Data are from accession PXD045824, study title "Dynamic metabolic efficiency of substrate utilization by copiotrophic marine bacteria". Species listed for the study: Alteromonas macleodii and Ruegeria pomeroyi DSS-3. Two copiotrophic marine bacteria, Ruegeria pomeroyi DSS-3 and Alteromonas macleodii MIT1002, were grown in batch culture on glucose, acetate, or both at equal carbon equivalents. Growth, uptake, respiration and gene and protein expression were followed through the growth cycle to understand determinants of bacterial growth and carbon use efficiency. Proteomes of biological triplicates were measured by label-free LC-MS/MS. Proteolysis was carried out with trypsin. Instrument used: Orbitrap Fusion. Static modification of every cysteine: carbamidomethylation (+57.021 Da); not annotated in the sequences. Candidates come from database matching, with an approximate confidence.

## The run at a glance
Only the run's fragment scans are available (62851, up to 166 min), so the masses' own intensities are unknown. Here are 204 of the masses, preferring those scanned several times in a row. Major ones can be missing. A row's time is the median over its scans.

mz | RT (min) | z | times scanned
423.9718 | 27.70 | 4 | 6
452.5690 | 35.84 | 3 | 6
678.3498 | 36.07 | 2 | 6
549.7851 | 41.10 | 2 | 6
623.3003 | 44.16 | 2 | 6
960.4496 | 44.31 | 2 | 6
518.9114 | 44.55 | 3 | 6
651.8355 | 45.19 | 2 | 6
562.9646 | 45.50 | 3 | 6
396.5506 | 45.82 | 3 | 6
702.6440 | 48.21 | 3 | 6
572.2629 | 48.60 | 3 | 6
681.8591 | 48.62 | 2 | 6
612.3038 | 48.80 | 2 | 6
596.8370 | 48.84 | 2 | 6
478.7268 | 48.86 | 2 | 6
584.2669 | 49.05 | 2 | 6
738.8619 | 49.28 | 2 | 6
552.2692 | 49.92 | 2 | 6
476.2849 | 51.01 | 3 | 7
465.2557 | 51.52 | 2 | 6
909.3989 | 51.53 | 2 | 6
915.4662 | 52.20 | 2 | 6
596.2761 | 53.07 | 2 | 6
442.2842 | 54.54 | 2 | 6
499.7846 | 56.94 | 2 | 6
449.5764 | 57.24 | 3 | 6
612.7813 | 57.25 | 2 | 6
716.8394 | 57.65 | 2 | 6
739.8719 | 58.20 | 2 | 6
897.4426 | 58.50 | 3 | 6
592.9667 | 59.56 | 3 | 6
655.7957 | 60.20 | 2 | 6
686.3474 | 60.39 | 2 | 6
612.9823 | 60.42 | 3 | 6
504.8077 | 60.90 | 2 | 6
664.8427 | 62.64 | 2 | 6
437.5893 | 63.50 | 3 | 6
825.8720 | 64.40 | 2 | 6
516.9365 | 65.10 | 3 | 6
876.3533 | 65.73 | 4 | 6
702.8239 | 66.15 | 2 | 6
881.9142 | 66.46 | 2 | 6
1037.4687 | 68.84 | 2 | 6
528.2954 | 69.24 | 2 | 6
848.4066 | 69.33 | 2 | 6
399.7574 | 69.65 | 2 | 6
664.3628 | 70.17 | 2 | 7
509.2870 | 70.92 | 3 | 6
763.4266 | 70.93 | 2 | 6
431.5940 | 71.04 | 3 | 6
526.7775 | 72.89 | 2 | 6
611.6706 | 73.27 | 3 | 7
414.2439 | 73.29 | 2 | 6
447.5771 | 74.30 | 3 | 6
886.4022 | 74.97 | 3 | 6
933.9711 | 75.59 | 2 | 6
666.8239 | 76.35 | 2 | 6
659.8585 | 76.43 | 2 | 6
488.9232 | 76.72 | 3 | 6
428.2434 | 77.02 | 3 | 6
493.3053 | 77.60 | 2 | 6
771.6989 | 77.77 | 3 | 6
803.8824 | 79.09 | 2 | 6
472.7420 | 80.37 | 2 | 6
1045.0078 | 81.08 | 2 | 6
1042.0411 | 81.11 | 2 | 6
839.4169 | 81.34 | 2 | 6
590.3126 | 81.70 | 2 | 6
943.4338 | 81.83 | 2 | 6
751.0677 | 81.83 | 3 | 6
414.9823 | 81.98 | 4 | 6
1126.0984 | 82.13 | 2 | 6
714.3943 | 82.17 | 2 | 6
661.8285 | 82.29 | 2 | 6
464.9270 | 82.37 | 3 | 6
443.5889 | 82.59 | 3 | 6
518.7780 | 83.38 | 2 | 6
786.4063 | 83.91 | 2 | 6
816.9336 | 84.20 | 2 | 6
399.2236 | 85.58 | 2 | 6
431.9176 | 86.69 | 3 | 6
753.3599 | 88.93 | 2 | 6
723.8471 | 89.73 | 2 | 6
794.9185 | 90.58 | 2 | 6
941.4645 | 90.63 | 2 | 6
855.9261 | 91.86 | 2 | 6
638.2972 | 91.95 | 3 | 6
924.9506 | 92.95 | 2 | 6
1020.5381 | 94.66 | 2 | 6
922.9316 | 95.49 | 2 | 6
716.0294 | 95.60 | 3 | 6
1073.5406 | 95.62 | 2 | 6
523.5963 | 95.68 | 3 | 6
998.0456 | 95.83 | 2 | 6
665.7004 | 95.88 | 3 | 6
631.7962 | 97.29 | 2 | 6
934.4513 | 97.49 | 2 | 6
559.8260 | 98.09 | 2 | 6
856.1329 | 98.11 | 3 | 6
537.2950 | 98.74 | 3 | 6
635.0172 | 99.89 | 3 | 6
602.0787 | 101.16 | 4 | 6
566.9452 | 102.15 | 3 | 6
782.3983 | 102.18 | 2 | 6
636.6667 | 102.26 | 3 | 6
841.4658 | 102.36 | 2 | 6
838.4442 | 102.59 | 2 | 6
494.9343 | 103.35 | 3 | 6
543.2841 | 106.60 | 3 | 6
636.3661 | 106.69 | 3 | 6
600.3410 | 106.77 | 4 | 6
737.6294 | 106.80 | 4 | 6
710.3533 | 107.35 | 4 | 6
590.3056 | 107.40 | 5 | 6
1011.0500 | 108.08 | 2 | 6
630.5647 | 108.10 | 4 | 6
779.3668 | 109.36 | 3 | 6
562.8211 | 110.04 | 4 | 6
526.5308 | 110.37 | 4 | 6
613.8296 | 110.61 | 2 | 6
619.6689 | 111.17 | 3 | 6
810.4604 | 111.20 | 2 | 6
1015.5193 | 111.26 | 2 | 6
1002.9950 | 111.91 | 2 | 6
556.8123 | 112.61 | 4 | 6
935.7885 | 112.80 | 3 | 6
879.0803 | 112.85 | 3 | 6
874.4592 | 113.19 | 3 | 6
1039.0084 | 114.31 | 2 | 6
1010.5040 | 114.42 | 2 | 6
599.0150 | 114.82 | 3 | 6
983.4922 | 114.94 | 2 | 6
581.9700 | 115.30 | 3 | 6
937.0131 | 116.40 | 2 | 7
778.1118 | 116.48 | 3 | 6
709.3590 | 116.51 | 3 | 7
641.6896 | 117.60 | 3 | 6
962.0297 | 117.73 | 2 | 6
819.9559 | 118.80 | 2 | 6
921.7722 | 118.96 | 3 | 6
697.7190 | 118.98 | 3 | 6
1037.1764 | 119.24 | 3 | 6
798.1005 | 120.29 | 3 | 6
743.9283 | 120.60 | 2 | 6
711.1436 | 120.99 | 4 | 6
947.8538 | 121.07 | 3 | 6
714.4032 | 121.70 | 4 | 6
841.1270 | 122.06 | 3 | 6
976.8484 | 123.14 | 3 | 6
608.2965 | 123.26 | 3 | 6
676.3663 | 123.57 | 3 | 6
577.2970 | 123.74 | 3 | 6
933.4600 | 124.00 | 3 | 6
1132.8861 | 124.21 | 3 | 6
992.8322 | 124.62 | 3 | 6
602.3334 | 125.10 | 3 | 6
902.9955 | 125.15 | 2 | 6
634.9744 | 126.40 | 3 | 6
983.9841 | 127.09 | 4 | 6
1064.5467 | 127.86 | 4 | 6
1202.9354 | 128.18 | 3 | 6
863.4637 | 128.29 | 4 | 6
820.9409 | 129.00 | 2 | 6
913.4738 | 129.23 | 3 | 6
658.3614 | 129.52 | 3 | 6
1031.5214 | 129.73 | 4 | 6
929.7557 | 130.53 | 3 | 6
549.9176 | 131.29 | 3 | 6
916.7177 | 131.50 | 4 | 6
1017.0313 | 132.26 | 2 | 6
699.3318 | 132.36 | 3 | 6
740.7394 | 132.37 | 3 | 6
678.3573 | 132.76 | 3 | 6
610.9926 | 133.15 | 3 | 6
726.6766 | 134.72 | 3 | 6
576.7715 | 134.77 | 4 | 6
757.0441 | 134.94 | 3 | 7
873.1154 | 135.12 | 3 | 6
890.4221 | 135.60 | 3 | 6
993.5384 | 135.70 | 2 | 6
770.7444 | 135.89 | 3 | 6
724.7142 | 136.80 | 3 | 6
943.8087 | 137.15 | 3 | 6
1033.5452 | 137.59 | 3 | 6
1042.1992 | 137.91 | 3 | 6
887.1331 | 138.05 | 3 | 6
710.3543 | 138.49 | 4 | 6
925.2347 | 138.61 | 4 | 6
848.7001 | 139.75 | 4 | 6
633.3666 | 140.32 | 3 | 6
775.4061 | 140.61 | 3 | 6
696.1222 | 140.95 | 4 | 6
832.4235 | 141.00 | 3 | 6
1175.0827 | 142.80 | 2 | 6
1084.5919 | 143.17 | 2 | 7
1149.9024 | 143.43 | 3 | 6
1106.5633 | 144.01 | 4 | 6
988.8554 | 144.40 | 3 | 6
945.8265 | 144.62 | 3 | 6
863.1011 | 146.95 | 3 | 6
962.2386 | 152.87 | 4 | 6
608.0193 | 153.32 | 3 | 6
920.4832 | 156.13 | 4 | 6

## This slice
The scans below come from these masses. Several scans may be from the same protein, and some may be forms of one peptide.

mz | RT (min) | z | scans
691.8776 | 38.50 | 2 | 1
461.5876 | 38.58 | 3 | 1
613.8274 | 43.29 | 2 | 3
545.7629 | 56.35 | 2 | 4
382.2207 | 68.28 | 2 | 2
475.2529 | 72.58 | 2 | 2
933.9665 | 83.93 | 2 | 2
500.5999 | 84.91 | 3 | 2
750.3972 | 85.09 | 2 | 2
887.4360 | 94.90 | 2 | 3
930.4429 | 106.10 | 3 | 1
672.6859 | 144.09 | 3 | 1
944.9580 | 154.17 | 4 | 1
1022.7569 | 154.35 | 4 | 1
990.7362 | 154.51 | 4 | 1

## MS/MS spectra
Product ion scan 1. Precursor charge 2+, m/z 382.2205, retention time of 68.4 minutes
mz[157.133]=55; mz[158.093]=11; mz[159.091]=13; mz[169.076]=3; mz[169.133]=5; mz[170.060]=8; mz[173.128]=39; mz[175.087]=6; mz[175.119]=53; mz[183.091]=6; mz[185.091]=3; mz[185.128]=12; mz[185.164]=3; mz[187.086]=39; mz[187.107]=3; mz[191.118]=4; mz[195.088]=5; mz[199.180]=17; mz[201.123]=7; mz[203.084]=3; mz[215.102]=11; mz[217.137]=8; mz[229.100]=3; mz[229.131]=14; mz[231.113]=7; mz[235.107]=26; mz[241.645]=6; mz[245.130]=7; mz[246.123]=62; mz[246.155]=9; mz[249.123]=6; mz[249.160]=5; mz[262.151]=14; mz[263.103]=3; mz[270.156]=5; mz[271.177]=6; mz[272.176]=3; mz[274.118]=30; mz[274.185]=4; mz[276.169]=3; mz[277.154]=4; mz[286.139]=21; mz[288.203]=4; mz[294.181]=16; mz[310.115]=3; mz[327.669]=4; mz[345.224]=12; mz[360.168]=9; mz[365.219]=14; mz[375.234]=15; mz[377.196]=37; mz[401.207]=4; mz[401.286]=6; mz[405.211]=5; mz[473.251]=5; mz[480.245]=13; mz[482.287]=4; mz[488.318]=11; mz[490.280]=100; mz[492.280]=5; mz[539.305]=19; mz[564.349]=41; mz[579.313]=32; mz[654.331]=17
Top candidate: AIVDAFK (confident, 98%)
Source protein: Bacterial extracellular solute-binding protein, family 7 (SPO3665, Q5LM98)
Interpreted peaks:
157.133 a2
185.128 b2
276.169 y2-H2O
277.154 y2-NH3
294.181 y2
365.219 y3
480.245 y4
579.313 y5

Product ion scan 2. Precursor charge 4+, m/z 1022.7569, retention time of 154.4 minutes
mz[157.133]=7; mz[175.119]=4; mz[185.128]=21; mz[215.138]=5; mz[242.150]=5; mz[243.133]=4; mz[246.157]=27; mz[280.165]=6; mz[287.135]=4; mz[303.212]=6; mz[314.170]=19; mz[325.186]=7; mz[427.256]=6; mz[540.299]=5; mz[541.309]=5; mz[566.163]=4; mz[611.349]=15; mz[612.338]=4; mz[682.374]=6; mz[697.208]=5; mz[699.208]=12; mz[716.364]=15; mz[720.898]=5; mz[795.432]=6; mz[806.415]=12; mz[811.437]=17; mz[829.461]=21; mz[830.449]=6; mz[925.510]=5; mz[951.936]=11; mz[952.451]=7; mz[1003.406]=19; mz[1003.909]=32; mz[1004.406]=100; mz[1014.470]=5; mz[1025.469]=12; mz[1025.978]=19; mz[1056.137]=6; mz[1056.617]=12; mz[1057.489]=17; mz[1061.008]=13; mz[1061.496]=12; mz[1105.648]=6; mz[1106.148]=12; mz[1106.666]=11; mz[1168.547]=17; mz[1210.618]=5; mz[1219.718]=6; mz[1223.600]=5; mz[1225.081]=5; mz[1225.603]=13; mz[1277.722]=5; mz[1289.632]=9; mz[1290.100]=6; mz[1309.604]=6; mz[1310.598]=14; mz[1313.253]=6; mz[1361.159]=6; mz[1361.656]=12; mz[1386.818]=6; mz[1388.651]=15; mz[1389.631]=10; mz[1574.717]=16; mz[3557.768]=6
Top candidate: LAELTGMLPVTIEAAEISQAFATGVADSMISSGSTGYDRK (probable, 90%)
Source protein: Bacterial extracellular solute-binding protein, family 7 (SPO3665, Q5LM98)
Interpreted peaks:
157.133 a2
185.128 b2
287.135 int. SQA
303.212 y2
314.170 b3
427.256 b4
540.299 int. PVTIE
716.364 b7
811.437 b8-H2O
829.461 b8
951.936 y19++
952.451 y9-H2O
1025.469 y20++
1025.978 y20++ M+1
1057.489 y10
1061.008 y21++
1168.547 y23++
1225.081 y24++
1289.632 y25++
1388.651 y13
1574.717 y15

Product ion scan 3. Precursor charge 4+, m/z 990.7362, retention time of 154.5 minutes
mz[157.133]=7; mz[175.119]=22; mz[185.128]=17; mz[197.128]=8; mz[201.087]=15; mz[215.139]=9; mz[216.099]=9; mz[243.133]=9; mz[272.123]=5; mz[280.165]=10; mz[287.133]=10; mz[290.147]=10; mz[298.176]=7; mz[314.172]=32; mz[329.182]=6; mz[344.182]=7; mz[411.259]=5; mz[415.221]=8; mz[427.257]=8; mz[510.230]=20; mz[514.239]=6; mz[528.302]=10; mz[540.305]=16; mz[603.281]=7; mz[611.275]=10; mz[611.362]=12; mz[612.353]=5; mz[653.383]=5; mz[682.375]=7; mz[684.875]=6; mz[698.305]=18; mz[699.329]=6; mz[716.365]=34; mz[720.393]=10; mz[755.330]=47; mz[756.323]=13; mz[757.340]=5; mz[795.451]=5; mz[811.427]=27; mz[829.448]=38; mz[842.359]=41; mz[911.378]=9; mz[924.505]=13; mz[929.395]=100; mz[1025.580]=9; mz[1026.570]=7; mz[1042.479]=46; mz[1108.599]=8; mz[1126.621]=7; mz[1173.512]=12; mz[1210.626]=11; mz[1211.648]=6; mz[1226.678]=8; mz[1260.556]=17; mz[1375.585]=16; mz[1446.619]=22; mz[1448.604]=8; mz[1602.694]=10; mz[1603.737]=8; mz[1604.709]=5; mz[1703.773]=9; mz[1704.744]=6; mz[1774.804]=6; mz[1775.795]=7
Against scan 2, the neutral mass is about 128.08 Da lighter. Recurring here: that scan's b2, b3, b4, b7 and b8. Moved by the same mass: scan 2's y10 to 929.395 (y9 here), y13 to 1260.556 (y12 here), y15 to 1446.619 (y14 here).
Top candidate: LAELTGMLPVTIEAAEISQAFATGVADSMISSGSTGYDR (confident, 99%)
Source protein: Bacterial extracellular solute-binding protein, family 7 (SPO3665, Q5LM98)
Interpreted peaks:
157.133 a2
175.119 y1
185.128 b2
197.128 int. PV
201.087 int. AE
215.139 int. LT
216.099 int. SQ
243.133 int. EL
272.123 int. EAA
280.165 int. PVT-H2O
287.133 int. SQA
290.147 y2
298.176 int. PVT
314.172 b3
329.182 int. ISQ
344.182 int. ELT
411.259 int. LPVT
415.221 int. AELT
427.257 b4
510.230 y4
528.302 b5
540.305 int. PVTIE
611.275 y5
698.305 y6
716.365 b7
755.330 y7
811.427 b8-H2O
829.448 b8
842.359 y8
911.378 y9-H2O
929.395 y9
1025.580 b10
1042.479 y10
1108.599 b11-H2O
1126.621 b11
1173.512 y11
1260.556 y12
1375.585 y13
1446.619 y14
1602.694 y16
1703.773 y17
1774.804 y18
1775.795 y18 M+1

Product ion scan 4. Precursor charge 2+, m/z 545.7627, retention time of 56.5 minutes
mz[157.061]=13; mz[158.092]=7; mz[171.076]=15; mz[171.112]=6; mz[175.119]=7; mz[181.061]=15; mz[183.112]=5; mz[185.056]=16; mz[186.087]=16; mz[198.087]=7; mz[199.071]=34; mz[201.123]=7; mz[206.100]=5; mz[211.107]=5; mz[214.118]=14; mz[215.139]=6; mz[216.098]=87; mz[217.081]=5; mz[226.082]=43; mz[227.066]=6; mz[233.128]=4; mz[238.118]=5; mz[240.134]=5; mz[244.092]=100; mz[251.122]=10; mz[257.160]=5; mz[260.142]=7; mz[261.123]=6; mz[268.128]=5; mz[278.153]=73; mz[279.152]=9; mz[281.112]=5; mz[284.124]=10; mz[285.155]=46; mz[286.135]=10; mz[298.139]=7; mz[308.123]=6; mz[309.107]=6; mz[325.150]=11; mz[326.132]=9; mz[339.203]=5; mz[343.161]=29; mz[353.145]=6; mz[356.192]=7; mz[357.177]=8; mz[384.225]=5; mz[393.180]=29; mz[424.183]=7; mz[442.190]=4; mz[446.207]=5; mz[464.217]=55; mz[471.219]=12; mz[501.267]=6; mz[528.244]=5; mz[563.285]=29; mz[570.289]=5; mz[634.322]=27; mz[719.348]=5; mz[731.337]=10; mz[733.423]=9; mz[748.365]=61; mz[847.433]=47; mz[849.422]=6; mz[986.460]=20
Top candidate: NEVNAVADMK (confident, 99%)
Source protein: Bacterial extracellular solute-binding protein, family 7 (SPO3665, Q5LM98)
Interpreted peaks:
158.092 int. NA-CO
171.112 int. AV
186.087 int. NA
214.118 int. VN
216.098 a2
226.082 b2-H2O
227.066 b2-NH3
244.092 b2
260.142 y2-H2O
261.123 y2-NH3
278.153 y2
285.155 int. VNA
325.150 b3-H2O
326.132 b3-NH3
343.161 b3
356.192 int. NAVA
357.177 int. AVAD
384.225 int. VNAV
393.180 y3
446.207 y4-H2O
464.217 y4
528.244 b5
563.285 y5
634.322 y6
731.337 y7-NH3
748.365 y7
847.433 y8

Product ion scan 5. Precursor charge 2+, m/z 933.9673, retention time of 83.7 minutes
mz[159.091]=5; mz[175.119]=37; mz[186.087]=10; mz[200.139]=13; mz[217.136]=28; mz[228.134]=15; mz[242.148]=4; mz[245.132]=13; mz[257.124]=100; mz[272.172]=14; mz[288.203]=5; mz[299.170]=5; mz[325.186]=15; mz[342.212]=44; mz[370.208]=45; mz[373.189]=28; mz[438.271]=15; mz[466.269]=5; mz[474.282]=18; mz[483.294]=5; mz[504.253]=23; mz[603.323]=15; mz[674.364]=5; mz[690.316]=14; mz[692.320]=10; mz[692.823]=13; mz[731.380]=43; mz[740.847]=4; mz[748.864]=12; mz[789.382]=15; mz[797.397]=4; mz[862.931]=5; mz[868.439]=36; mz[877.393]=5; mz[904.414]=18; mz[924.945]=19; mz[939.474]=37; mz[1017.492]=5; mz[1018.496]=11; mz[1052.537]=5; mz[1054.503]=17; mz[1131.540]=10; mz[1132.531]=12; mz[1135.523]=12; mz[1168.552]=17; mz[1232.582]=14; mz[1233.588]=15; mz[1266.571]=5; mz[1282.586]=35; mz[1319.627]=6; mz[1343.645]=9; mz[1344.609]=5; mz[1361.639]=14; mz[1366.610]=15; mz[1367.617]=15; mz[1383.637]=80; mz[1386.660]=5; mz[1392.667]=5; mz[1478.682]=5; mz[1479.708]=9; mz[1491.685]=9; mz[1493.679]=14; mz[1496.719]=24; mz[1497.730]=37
Top candidate: no confident match
Seems to contain ions of: AANLLTNNDAHGAEWIR, charge 2, m/z 933.47; its peaks: y1 175.119, b3 257.124, y2 288.203, b4 370.208, y3 474.282, b5 483.294, y4 603.323, y5 674.364, y6 731.380, y7 868.439, y8 939.474, y9 1054.503, y10 1168.552, y11 1282.586, y12 1383.637, y13 1496.719

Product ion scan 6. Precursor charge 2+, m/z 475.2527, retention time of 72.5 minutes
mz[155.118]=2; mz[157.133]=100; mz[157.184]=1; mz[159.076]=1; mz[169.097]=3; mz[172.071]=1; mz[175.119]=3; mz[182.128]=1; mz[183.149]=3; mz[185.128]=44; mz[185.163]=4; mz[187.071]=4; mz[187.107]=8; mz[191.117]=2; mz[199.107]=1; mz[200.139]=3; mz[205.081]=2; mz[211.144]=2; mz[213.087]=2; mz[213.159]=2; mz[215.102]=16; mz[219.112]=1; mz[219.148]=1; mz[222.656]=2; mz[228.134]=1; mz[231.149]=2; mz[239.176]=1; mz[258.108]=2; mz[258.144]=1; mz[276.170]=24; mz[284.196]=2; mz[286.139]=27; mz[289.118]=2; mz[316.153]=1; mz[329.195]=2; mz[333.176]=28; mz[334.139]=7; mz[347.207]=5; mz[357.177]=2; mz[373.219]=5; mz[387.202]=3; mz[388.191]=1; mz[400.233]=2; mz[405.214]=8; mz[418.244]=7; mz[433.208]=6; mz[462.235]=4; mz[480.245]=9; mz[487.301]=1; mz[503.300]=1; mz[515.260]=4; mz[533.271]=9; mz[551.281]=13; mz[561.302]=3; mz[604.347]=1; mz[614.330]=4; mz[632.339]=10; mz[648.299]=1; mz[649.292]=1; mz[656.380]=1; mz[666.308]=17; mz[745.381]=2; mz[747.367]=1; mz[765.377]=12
Relative to scan 1, the neutral mass is about 186.06 Da heavier. Recurring here: that scan's b2. Shifted by that mass: that scan's y2 to 480.245 (y4 here), y3 to 551.281 (y5 here), y4 to 666.308 (y6 here), y5 to 765.377 (y7 here).
Top candidate: AIVDAFKAD (confident, 99%)
Source protein: Bacterial extracellular solute-binding protein, family 7 (SPO3665, Q5LM98)
Interpreted peaks:
157.133 a2
185.128 b2
185.163 int. IV-CO
187.071 y2-H2O
187.107 int. VD-CO
191.117 int. AF-CO
200.139 int. KA
205.081 y2
213.159 int. IV
215.102 int. VD
219.112 int. AF
276.170 int. FK
284.196 b3
286.139 int. VDA
316.153 y3-NH3
333.176 y3
334.139 int. DAF
347.207 int. AFK
373.219 b7++
418.244 int. AFKA
433.208 int. VDAF
462.235 y4-H2O
480.245 y4
533.271 y5-H2O
551.281 y5
648.299 y6-H2O
666.308 y6
747.367 y7-H2O
765.377 y7

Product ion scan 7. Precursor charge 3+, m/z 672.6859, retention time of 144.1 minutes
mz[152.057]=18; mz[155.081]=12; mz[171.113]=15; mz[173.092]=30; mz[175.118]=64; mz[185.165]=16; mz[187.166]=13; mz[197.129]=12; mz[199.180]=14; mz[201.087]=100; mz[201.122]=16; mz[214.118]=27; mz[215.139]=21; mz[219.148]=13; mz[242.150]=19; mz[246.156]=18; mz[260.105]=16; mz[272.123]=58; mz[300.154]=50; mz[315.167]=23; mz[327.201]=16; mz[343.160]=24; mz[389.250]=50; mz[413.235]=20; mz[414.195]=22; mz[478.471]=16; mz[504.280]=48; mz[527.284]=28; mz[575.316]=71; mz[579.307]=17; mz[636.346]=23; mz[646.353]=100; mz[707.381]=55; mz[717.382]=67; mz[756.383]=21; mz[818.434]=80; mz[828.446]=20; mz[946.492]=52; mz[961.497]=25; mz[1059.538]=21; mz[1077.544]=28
Top candidate: AEAAALIDALMQTAAADTIR (confident, 99%)
Source protein: Alkylphosphonate utilization protein PhnG (phnG, Q5LW74)
Interpreted peaks:
173.092 a2
175.118 y1
197.129 int. TI-H2O
201.087 b2
214.118 int. AAA
215.139 int. TI
260.105 int. MQ
272.123 b3
300.154 int. IDA
315.167 y6-NH3++
327.201 int. AAAL
343.160 b4
389.250 y3
414.195 b5
504.280 y4
527.284 b6
575.316 y5
646.353 y6
717.382 y7
818.434 y8
828.446 y16-H2O++
946.492 y9
1059.538 y10-H2O
1077.544 y10

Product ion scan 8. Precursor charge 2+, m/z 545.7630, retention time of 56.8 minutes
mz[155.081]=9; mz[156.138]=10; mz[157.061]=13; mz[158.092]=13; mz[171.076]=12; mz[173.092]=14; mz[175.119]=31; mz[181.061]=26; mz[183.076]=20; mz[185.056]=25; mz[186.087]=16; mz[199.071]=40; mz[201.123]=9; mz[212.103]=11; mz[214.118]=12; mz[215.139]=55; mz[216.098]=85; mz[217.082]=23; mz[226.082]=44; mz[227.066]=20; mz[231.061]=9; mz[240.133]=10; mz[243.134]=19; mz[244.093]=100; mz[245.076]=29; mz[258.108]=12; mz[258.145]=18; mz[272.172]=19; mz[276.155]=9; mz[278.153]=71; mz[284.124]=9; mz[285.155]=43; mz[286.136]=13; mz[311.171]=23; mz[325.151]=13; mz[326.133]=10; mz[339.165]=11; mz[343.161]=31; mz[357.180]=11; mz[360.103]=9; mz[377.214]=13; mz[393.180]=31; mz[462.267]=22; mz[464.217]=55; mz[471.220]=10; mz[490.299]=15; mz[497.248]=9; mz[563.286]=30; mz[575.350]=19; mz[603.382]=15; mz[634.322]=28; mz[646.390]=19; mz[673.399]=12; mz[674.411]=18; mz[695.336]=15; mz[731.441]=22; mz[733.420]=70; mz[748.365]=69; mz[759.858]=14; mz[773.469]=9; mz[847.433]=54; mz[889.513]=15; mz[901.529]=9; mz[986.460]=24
Same precursor as scan 4 and at about the same time. The peaks in common include scan 4's b3, y2, y3, y4, y5, y6, y7 and y8.
Top candidate: NEVNAVADMK (confident, 99%)
Source protein: Bacterial extracellular solute-binding protein, family 7 (SPO3665, Q5LM98)
Interpreted peaks:
158.092 int. NA-CO
186.087 int. NA
214.118 int. VN
216.098 a2
226.082 b2-H2O
227.066 b2-NH3
244.093 b2
278.153 y2
285.155 int. VNA
325.151 b3-H2O
326.133 b3-NH3
343.161 b3
393.180 y3
464.217 y4
563.286 y5
634.322 y6
748.365 y7
847.433 y8

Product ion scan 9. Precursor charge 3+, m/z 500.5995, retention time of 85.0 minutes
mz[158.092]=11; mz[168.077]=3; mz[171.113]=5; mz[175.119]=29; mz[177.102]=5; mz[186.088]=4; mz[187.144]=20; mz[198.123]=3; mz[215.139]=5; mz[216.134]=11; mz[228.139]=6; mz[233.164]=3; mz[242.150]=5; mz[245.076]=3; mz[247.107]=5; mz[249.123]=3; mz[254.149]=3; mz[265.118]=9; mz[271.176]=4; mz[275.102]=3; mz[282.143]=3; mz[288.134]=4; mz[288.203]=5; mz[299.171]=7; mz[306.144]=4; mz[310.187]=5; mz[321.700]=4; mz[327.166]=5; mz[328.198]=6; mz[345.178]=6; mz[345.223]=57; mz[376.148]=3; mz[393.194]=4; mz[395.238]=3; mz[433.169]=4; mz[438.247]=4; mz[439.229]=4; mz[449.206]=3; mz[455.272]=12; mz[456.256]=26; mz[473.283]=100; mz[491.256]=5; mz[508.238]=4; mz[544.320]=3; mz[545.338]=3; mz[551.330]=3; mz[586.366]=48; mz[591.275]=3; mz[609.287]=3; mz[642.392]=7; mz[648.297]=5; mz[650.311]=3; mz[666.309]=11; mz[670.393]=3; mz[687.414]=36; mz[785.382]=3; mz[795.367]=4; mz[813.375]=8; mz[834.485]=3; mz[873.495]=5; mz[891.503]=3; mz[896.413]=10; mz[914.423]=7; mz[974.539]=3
Top candidate: SKEYTGFTLQGLR (confident, 99%)
Source protein: Bacterial extracellular solute-binding protein, family 7 (SPO3665, Q5LM98)
Interpreted peaks:
158.092 y1-NH3
171.113 int. GL
175.119 y1
186.088 int. QG
187.144 int. TL-CO
198.123 b2-H2O
215.139 int. TL
216.134 b2
242.150 int. LQ
247.107 int. YT-H2O
249.123 int. FT
265.118 int. YT
271.176 y2-NH3
288.134 int. TGF-H2O
288.203 y2
299.171 int. LQG
306.144 int. TGF
327.166 b3-H2O
328.198 y3-NH3
345.178 b3
345.223 y3
449.206 b8-NH3++
455.272 y4-H2O
456.256 y4-NH3
473.283 y4
508.238 b4
586.366 y5
591.275 b5-H2O
609.287 b5
648.297 b6-H2O
666.309 b6
670.393 y6-NH3
687.414 y6
785.382 a7
795.367 b7-H2O
813.375 b7
834.485 y7
873.495 y8-H2O
891.503 y8
896.413 b8-H2O
914.423 b8
974.539 y9-H2O

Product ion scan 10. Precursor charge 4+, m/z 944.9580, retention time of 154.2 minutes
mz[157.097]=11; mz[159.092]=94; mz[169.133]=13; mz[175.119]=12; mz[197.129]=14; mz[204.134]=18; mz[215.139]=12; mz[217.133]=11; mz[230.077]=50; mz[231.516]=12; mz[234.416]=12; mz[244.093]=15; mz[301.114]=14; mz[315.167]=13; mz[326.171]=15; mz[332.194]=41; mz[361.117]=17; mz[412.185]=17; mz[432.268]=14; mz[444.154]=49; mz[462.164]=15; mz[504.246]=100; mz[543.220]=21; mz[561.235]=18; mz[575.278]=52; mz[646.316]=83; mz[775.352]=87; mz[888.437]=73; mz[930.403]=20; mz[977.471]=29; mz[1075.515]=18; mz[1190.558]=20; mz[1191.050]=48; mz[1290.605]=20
Top candidate: DGGMTVGPASDQLVGELKEIGVTMTSEWLEAAGDQGK (probable, 90%)
Source protein: Bacterial extracellular solute-binding protein, family 7 (SPO3665, Q5LM98)
Interpreted peaks:
157.097 int. VG
159.092 imm. W
204.134 y2
230.077 b3
244.093 int. DQ
301.114 int. GDQ
315.167 y3-NH3
332.194 y3
361.117 b4
444.154 b5-H2O
462.164 b5
504.246 y5
543.220 b6-H2O
561.235 b6
575.278 y6
646.316 y7
775.352 y8
888.437 y9
1075.515 y20++
1290.605 y12

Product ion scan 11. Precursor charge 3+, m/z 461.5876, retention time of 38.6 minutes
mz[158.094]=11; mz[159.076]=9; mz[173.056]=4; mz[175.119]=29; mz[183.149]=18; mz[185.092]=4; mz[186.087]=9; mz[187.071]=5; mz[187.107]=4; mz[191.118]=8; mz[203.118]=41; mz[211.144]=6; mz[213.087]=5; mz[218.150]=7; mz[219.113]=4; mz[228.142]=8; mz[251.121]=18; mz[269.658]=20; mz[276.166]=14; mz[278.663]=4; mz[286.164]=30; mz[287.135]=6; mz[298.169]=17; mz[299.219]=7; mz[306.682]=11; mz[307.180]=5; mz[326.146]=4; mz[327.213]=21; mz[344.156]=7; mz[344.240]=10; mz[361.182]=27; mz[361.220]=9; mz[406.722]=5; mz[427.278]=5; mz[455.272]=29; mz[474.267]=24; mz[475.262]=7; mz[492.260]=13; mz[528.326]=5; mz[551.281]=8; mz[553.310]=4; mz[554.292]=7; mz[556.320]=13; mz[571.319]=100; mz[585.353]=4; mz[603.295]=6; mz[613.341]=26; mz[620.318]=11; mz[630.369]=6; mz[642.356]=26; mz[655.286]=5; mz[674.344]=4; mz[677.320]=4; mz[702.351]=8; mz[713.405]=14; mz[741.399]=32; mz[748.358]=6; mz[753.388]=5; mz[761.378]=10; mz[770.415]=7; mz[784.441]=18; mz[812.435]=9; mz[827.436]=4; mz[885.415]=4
Top candidate: RAVQTGQAPIGER (confident, 99%)
Source protein: Bacterial extracellular solute-binding protein, family 7 (SPO3665, Q5LM98)
Interpreted peaks:
158.094 y1-NH3
159.076 int. TG
175.119 y1
183.149 int. PI-CO
186.087 int. GQ
187.071 int. GE
211.144 int. PI
228.142 b2
269.658 b5-H2O++
278.663 b5++
286.164 y5++
287.135 y2-NH3
298.169 b6-H2O++
299.219 a3
327.213 b3
344.156 y3-NH3
361.182 y3
406.722 b8++
427.278 a4
455.272 b4
474.267 y4
528.326 a5
553.310 y5-H2O
554.292 y5-NH3
556.320 b5
571.319 y5
613.341 b6
642.356 y6
713.405 a7
741.399 b7
753.388 y7-NH3
770.415 y7
784.441 a8
812.435 b8
827.436 y8

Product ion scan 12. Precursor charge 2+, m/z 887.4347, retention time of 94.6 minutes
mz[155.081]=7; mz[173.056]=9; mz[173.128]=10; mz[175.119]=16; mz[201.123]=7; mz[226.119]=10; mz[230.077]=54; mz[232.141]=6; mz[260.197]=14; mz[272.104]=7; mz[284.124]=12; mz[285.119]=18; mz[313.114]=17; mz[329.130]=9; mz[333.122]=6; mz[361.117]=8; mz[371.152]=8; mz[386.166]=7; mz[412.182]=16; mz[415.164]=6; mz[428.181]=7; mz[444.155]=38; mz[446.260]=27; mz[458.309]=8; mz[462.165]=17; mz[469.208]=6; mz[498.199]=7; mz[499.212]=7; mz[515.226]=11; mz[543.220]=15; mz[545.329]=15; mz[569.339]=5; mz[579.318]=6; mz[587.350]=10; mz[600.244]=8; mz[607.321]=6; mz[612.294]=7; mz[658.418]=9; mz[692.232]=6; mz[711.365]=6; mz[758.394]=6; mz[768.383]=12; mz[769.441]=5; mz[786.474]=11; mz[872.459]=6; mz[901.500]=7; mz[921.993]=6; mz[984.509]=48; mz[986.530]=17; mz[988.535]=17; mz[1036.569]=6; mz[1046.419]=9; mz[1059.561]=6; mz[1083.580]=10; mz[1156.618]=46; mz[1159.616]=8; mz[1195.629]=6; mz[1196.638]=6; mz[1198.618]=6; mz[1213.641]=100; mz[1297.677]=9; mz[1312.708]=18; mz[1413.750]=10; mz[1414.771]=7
Relative to scan 10, the neutral mass is about 2002.95 Da lighter. The peaks in common include scan 10's b3, b4 and b5.
Top candidate: DGGMTVGPASDQLVGELK (confident, 99%)
Source protein: Bacterial extracellular solute-binding protein, family 7 (SPO3665, Q5LM98)
Interpreted peaks:
155.081 int. GP
173.056 b2
173.128 int. TV-CO
201.123 int. TV
226.119 int. GPA
230.077 b3
260.197 y2
333.122 a4
361.117 b4
444.155 b5-H2O
446.260 y4
462.165 b5
499.212 int. PASDQ
543.220 b6-H2O
545.329 y5
600.244 b7-H2O
607.321 y12++
612.294 int. PASDQL
658.418 y6
769.441 y7-NH3
786.474 y7
901.500 y8
988.535 y9
1059.561 y10
1156.618 y11
1195.629 y12-H2O
1196.638 y12-H2O M+1
1213.641 y12
1312.708 y13
1413.750 y14

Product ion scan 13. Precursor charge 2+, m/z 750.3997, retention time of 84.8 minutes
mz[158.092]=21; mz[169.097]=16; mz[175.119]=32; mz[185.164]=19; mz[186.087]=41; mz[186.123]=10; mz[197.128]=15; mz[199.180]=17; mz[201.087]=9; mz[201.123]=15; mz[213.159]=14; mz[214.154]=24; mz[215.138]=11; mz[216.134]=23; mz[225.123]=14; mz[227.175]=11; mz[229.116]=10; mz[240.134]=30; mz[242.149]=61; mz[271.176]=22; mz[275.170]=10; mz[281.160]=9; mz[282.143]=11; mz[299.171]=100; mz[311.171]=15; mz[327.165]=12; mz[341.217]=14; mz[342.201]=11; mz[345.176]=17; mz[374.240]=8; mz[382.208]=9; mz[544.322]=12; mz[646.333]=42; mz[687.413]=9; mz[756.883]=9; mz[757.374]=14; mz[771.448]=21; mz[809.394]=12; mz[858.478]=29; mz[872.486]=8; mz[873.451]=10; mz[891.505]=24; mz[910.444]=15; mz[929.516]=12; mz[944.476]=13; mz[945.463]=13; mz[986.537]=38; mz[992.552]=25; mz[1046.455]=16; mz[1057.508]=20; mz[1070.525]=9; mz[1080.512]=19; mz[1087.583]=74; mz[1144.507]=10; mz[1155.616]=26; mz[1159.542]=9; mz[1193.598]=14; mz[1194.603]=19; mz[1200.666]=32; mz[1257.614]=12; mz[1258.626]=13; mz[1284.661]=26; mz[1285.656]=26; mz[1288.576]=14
Same neutral mass as scan 9, in a different charge state and at about the same time. Recurring here: that scan's b2, b3, y1, y6 and y8.
Top candidate: SKEYTGFTLQGLR (probable, 90%)
Source protein: Bacterial extracellular solute-binding protein, family 7 (SPO3665, Q5LM98)
Interpreted peaks:
158.092 y1-NH3
175.119 y1
216.134 b2
271.176 y2-NH3
327.165 b3-H2O
345.176 b3
687.413 y6
891.505 y8
992.552 y9
1155.616 y10
1284.661 y11
1285.656 y11 M+1
Apparently also in the isolation window: NALITGASGGIGGAIAR, charge 2, m/z 749.92; its peaks: b2 186.087, b3 299.171, y6 544.322, y9 771.448, y10 858.478, y11 929.516, y12 986.537, y13 1087.583, y14 1200.666

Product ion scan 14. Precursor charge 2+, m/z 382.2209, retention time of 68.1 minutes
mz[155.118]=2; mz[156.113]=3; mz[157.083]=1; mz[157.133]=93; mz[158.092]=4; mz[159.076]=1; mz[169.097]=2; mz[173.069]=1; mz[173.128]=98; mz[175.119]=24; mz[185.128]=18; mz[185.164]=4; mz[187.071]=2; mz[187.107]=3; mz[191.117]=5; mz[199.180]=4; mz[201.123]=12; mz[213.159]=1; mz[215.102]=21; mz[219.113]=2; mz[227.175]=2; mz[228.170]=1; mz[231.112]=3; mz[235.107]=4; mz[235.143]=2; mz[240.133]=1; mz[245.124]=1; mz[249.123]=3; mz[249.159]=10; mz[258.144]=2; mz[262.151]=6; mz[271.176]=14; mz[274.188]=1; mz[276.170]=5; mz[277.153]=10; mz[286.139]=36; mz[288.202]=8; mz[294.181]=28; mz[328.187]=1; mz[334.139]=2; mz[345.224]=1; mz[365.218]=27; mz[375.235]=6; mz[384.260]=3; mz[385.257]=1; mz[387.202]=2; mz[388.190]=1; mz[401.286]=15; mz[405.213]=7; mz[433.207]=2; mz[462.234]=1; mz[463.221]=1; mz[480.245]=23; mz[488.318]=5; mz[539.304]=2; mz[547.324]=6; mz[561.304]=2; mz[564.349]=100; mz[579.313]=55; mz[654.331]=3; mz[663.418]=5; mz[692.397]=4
Same precursor as scan 1 and at about the same time. Recurring here: scan 1's b2, y2, y3, y4 and y5.
Top candidate: AIVDAFK (confident, 99%)
Source protein: Bacterial extracellular solute-binding protein, family 7 (SPO3665, Q5LM98)
Interpreted peaks:
157.133 a2
185.128 b2
276.170 y2-H2O
277.153 y2-NH3
286.139 int. VDA
294.181 y2
328.187 int. IVD
334.139 int. DAF
365.218 y3
433.207 int. VDAF
462.234 y4-H2O
463.221 y4-NH3
480.245 y4
561.304 y5-H2O
579.313 y5
692.397 y6

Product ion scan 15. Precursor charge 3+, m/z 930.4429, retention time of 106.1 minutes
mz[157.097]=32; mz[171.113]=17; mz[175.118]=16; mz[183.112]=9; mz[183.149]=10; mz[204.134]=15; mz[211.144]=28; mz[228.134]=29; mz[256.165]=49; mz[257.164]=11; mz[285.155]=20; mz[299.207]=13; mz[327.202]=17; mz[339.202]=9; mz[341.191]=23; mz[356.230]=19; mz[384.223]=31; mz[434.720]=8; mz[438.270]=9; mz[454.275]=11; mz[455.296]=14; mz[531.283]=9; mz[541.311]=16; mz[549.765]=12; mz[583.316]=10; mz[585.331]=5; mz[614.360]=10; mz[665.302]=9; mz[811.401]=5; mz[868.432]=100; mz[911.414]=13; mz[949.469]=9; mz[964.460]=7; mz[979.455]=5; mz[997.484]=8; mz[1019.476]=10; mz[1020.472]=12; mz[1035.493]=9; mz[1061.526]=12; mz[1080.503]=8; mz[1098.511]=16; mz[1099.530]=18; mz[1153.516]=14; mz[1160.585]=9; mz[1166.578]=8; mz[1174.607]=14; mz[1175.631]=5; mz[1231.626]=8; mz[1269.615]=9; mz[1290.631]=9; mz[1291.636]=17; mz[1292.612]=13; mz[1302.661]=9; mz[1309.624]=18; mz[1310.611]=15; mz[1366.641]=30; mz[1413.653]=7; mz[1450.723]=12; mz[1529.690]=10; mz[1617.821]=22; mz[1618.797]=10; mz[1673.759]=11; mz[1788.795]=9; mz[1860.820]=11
Top candidate: unidentified
Seems to contain ions of: GVVAGVFGLEADGSYGPNTEPGMELHGK, charge 3, m/z 930.11; its peaks: b2 157.097, y2 204.134, b3 256.165, b4 327.202, y3 341.191, b5 384.223, y4 454.275, y5 583.316, y8 868.432, y9 997.484, y12 1309.624, y13 1366.641, y16 1673.759, y17 1788.795

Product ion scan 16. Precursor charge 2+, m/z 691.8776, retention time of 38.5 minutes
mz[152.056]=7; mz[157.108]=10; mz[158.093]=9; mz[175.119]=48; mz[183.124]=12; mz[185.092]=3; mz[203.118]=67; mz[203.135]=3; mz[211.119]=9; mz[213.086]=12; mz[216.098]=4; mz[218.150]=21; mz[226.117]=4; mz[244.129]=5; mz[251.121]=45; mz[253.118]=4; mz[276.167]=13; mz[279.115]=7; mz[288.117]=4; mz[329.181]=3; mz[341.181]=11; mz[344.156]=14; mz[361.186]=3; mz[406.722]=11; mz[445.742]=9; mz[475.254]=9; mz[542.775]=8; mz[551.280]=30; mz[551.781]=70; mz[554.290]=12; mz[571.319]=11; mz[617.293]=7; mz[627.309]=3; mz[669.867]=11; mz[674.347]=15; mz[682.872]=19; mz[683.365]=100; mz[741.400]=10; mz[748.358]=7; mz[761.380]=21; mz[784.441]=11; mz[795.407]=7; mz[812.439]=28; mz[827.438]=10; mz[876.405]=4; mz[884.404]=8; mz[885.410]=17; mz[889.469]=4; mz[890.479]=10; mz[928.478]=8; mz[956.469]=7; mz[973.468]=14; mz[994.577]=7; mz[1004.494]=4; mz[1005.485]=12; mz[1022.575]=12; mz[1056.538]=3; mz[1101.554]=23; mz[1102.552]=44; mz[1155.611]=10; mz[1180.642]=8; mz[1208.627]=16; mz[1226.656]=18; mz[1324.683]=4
The same neutral mass as scan 11, at another charge and at about the same time. The peaks in common include scan 11's b7, b8, b8++, y1, y3, y5 and y8.
Top candidate: RAVQTGQAPIGER (confident, 99%)
Source protein: Bacterial extracellular solute-binding protein, family 7 (SPO3665, Q5LM98)
Interpreted peaks:
157.108 y1-H2O
158.093 y1-NH3
175.119 y1
211.119 b2-NH3
329.181 int. VQT
344.156 y3-NH3
361.186 y3
406.722 b8++
554.290 y5-NH3
571.319 y5
682.872 parent-H2O++
683.365 parent-NH3++
741.400 b7
784.441 a8
795.407 b8-NH3
812.439 b8
827.438 y8
928.478 y9
994.577 a10
1022.575 b10
1056.538 y10
1155.611 y11
1180.642 a12
1208.627 b12
1226.656 y12
Apparently also in the isolation window: FMPDKSAQGAEAK, charge 2, m/z 690.33; its peaks: y2 218.150, b2 279.115, y5 475.254, y7 674.347, y8 761.380, y9 889.469, y11 1101.554

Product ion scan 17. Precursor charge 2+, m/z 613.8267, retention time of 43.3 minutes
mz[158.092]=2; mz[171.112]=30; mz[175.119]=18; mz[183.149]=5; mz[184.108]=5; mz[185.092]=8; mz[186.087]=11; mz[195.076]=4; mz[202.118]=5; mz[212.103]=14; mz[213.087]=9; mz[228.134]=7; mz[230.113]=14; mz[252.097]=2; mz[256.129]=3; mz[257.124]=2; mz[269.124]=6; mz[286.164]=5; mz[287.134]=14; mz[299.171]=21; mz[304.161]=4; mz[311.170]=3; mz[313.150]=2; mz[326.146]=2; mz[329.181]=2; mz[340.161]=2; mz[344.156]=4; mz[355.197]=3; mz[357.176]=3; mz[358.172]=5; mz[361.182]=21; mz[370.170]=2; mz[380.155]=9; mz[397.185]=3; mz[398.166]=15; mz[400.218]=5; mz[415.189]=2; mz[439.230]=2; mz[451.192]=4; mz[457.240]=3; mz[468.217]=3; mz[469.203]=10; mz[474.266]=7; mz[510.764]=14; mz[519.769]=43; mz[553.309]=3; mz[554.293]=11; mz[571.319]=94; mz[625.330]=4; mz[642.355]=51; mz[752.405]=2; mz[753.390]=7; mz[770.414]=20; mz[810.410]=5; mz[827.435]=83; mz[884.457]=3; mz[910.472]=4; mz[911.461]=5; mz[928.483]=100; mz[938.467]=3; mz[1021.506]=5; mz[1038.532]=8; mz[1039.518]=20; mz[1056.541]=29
Relative to scan 16, the neutral mass is about 156.10 Da lighter. Shared peaks include scan 16's y1, y3, y5, y8, y9 and y10.
Top candidate: AVQTGQAPIGER (confident, 99%)
Source protein: Bacterial extracellular solute-binding protein, family 7 (SPO3665, Q5LM98)
Interpreted peaks:
158.092 y1-NH3
171.112 b2
175.119 y1
186.087 int. GQ
202.118 int. QT-CO
212.103 int. QT-H2O
228.134 int. VQ
230.113 int. QT
257.124 int. GQA
287.134 y2-NH3
299.171 b3
304.161 y2
311.170 int. VQT-H2O
329.181 int. VQT
344.156 y3-NH3
358.172 int. TGQA
361.182 y3
400.218 b4
439.230 b5-H2O
457.240 b5
474.266 y4
519.769 y10-H2O++
553.309 y5-H2O
554.293 y5-NH3
571.319 y5
625.330 y6-NH3
642.355 y6
752.405 y7-H2O
753.390 b8
770.414 y7
810.410 y8-NH3
827.435 y8
910.472 y9-H2O
911.461 y9-NH3
928.483 y9
1038.532 y10-H2O
1039.518 y10-NH3
1056.541 y10

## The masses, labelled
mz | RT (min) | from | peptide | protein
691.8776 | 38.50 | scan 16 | RAVQTGQAPIGER | Bacterial extracellular solute-binding protein, family 7 (Q5LM98)
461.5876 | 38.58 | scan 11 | RAVQTGQAPIGER | Bacterial extracellular solute-binding protein, family 7 (Q5LM98)
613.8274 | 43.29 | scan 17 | AVQTGQAPIGER | Bacterial extracellular solute-binding protein, family 7 (Q5LM98)
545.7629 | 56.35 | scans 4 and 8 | NEVNAVADMK | Bacterial extracellular solute-binding protein, family 7 (Q5LM98)
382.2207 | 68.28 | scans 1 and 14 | AIVDAFK | Bacterial extracellular solute-binding protein, family 7 (Q5LM98)
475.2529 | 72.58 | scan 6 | AIVDAFKAD | Bacterial extracellular solute-binding protein, family 7 (Q5LM98)
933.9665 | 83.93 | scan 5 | unassigned | -
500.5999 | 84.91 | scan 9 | SKEYTGFTLQGLR | Bacterial extracellular solute-binding protein, family 7 (Q5LM98)
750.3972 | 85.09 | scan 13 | SKEYTGFTLQGLR | Bacterial extracellular solute-binding protein, family 7 (Q5LM98)
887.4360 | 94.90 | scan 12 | DGGMTVGPASDQLVGELK | Bacterial extracellular solute-binding protein, family 7 (Q5LM98)
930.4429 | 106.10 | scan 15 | unassigned | -
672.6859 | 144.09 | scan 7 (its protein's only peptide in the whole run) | AEAAALIDALMQTAAADTIR | phnG (rests on one peptide)
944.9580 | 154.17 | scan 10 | DGGMTVGPASDQLVGELKEIGVTMTSEWLEAAGDQGK | Bacterial extracellular solute-binding protein, family 7 (Q5LM98)
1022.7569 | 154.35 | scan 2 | LAELTGMLPVTIEAAEISQAFATGVADSMISSGSTGYDRK | Bacterial extracellular solute-binding protein, family 7 (Q5LM98)
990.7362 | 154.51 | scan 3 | LAELTGMLPVTIEAAEISQAFATGVADSMISSGSTGYDR | Bacterial extracellular solute-binding protein, family 7 (Q5LM98)

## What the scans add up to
- Scans 1, 2, 3, 4, 6, 8, 9, 10, 11, 12, 13, 14, 16 and 17: 10 peptides of Bacterial extracellular solute-binding protein, family 7 (SPO3665, Q5LM98). These scans cover residues 75-87, 151-160, 174-213 and 266-324 of its 324 residues.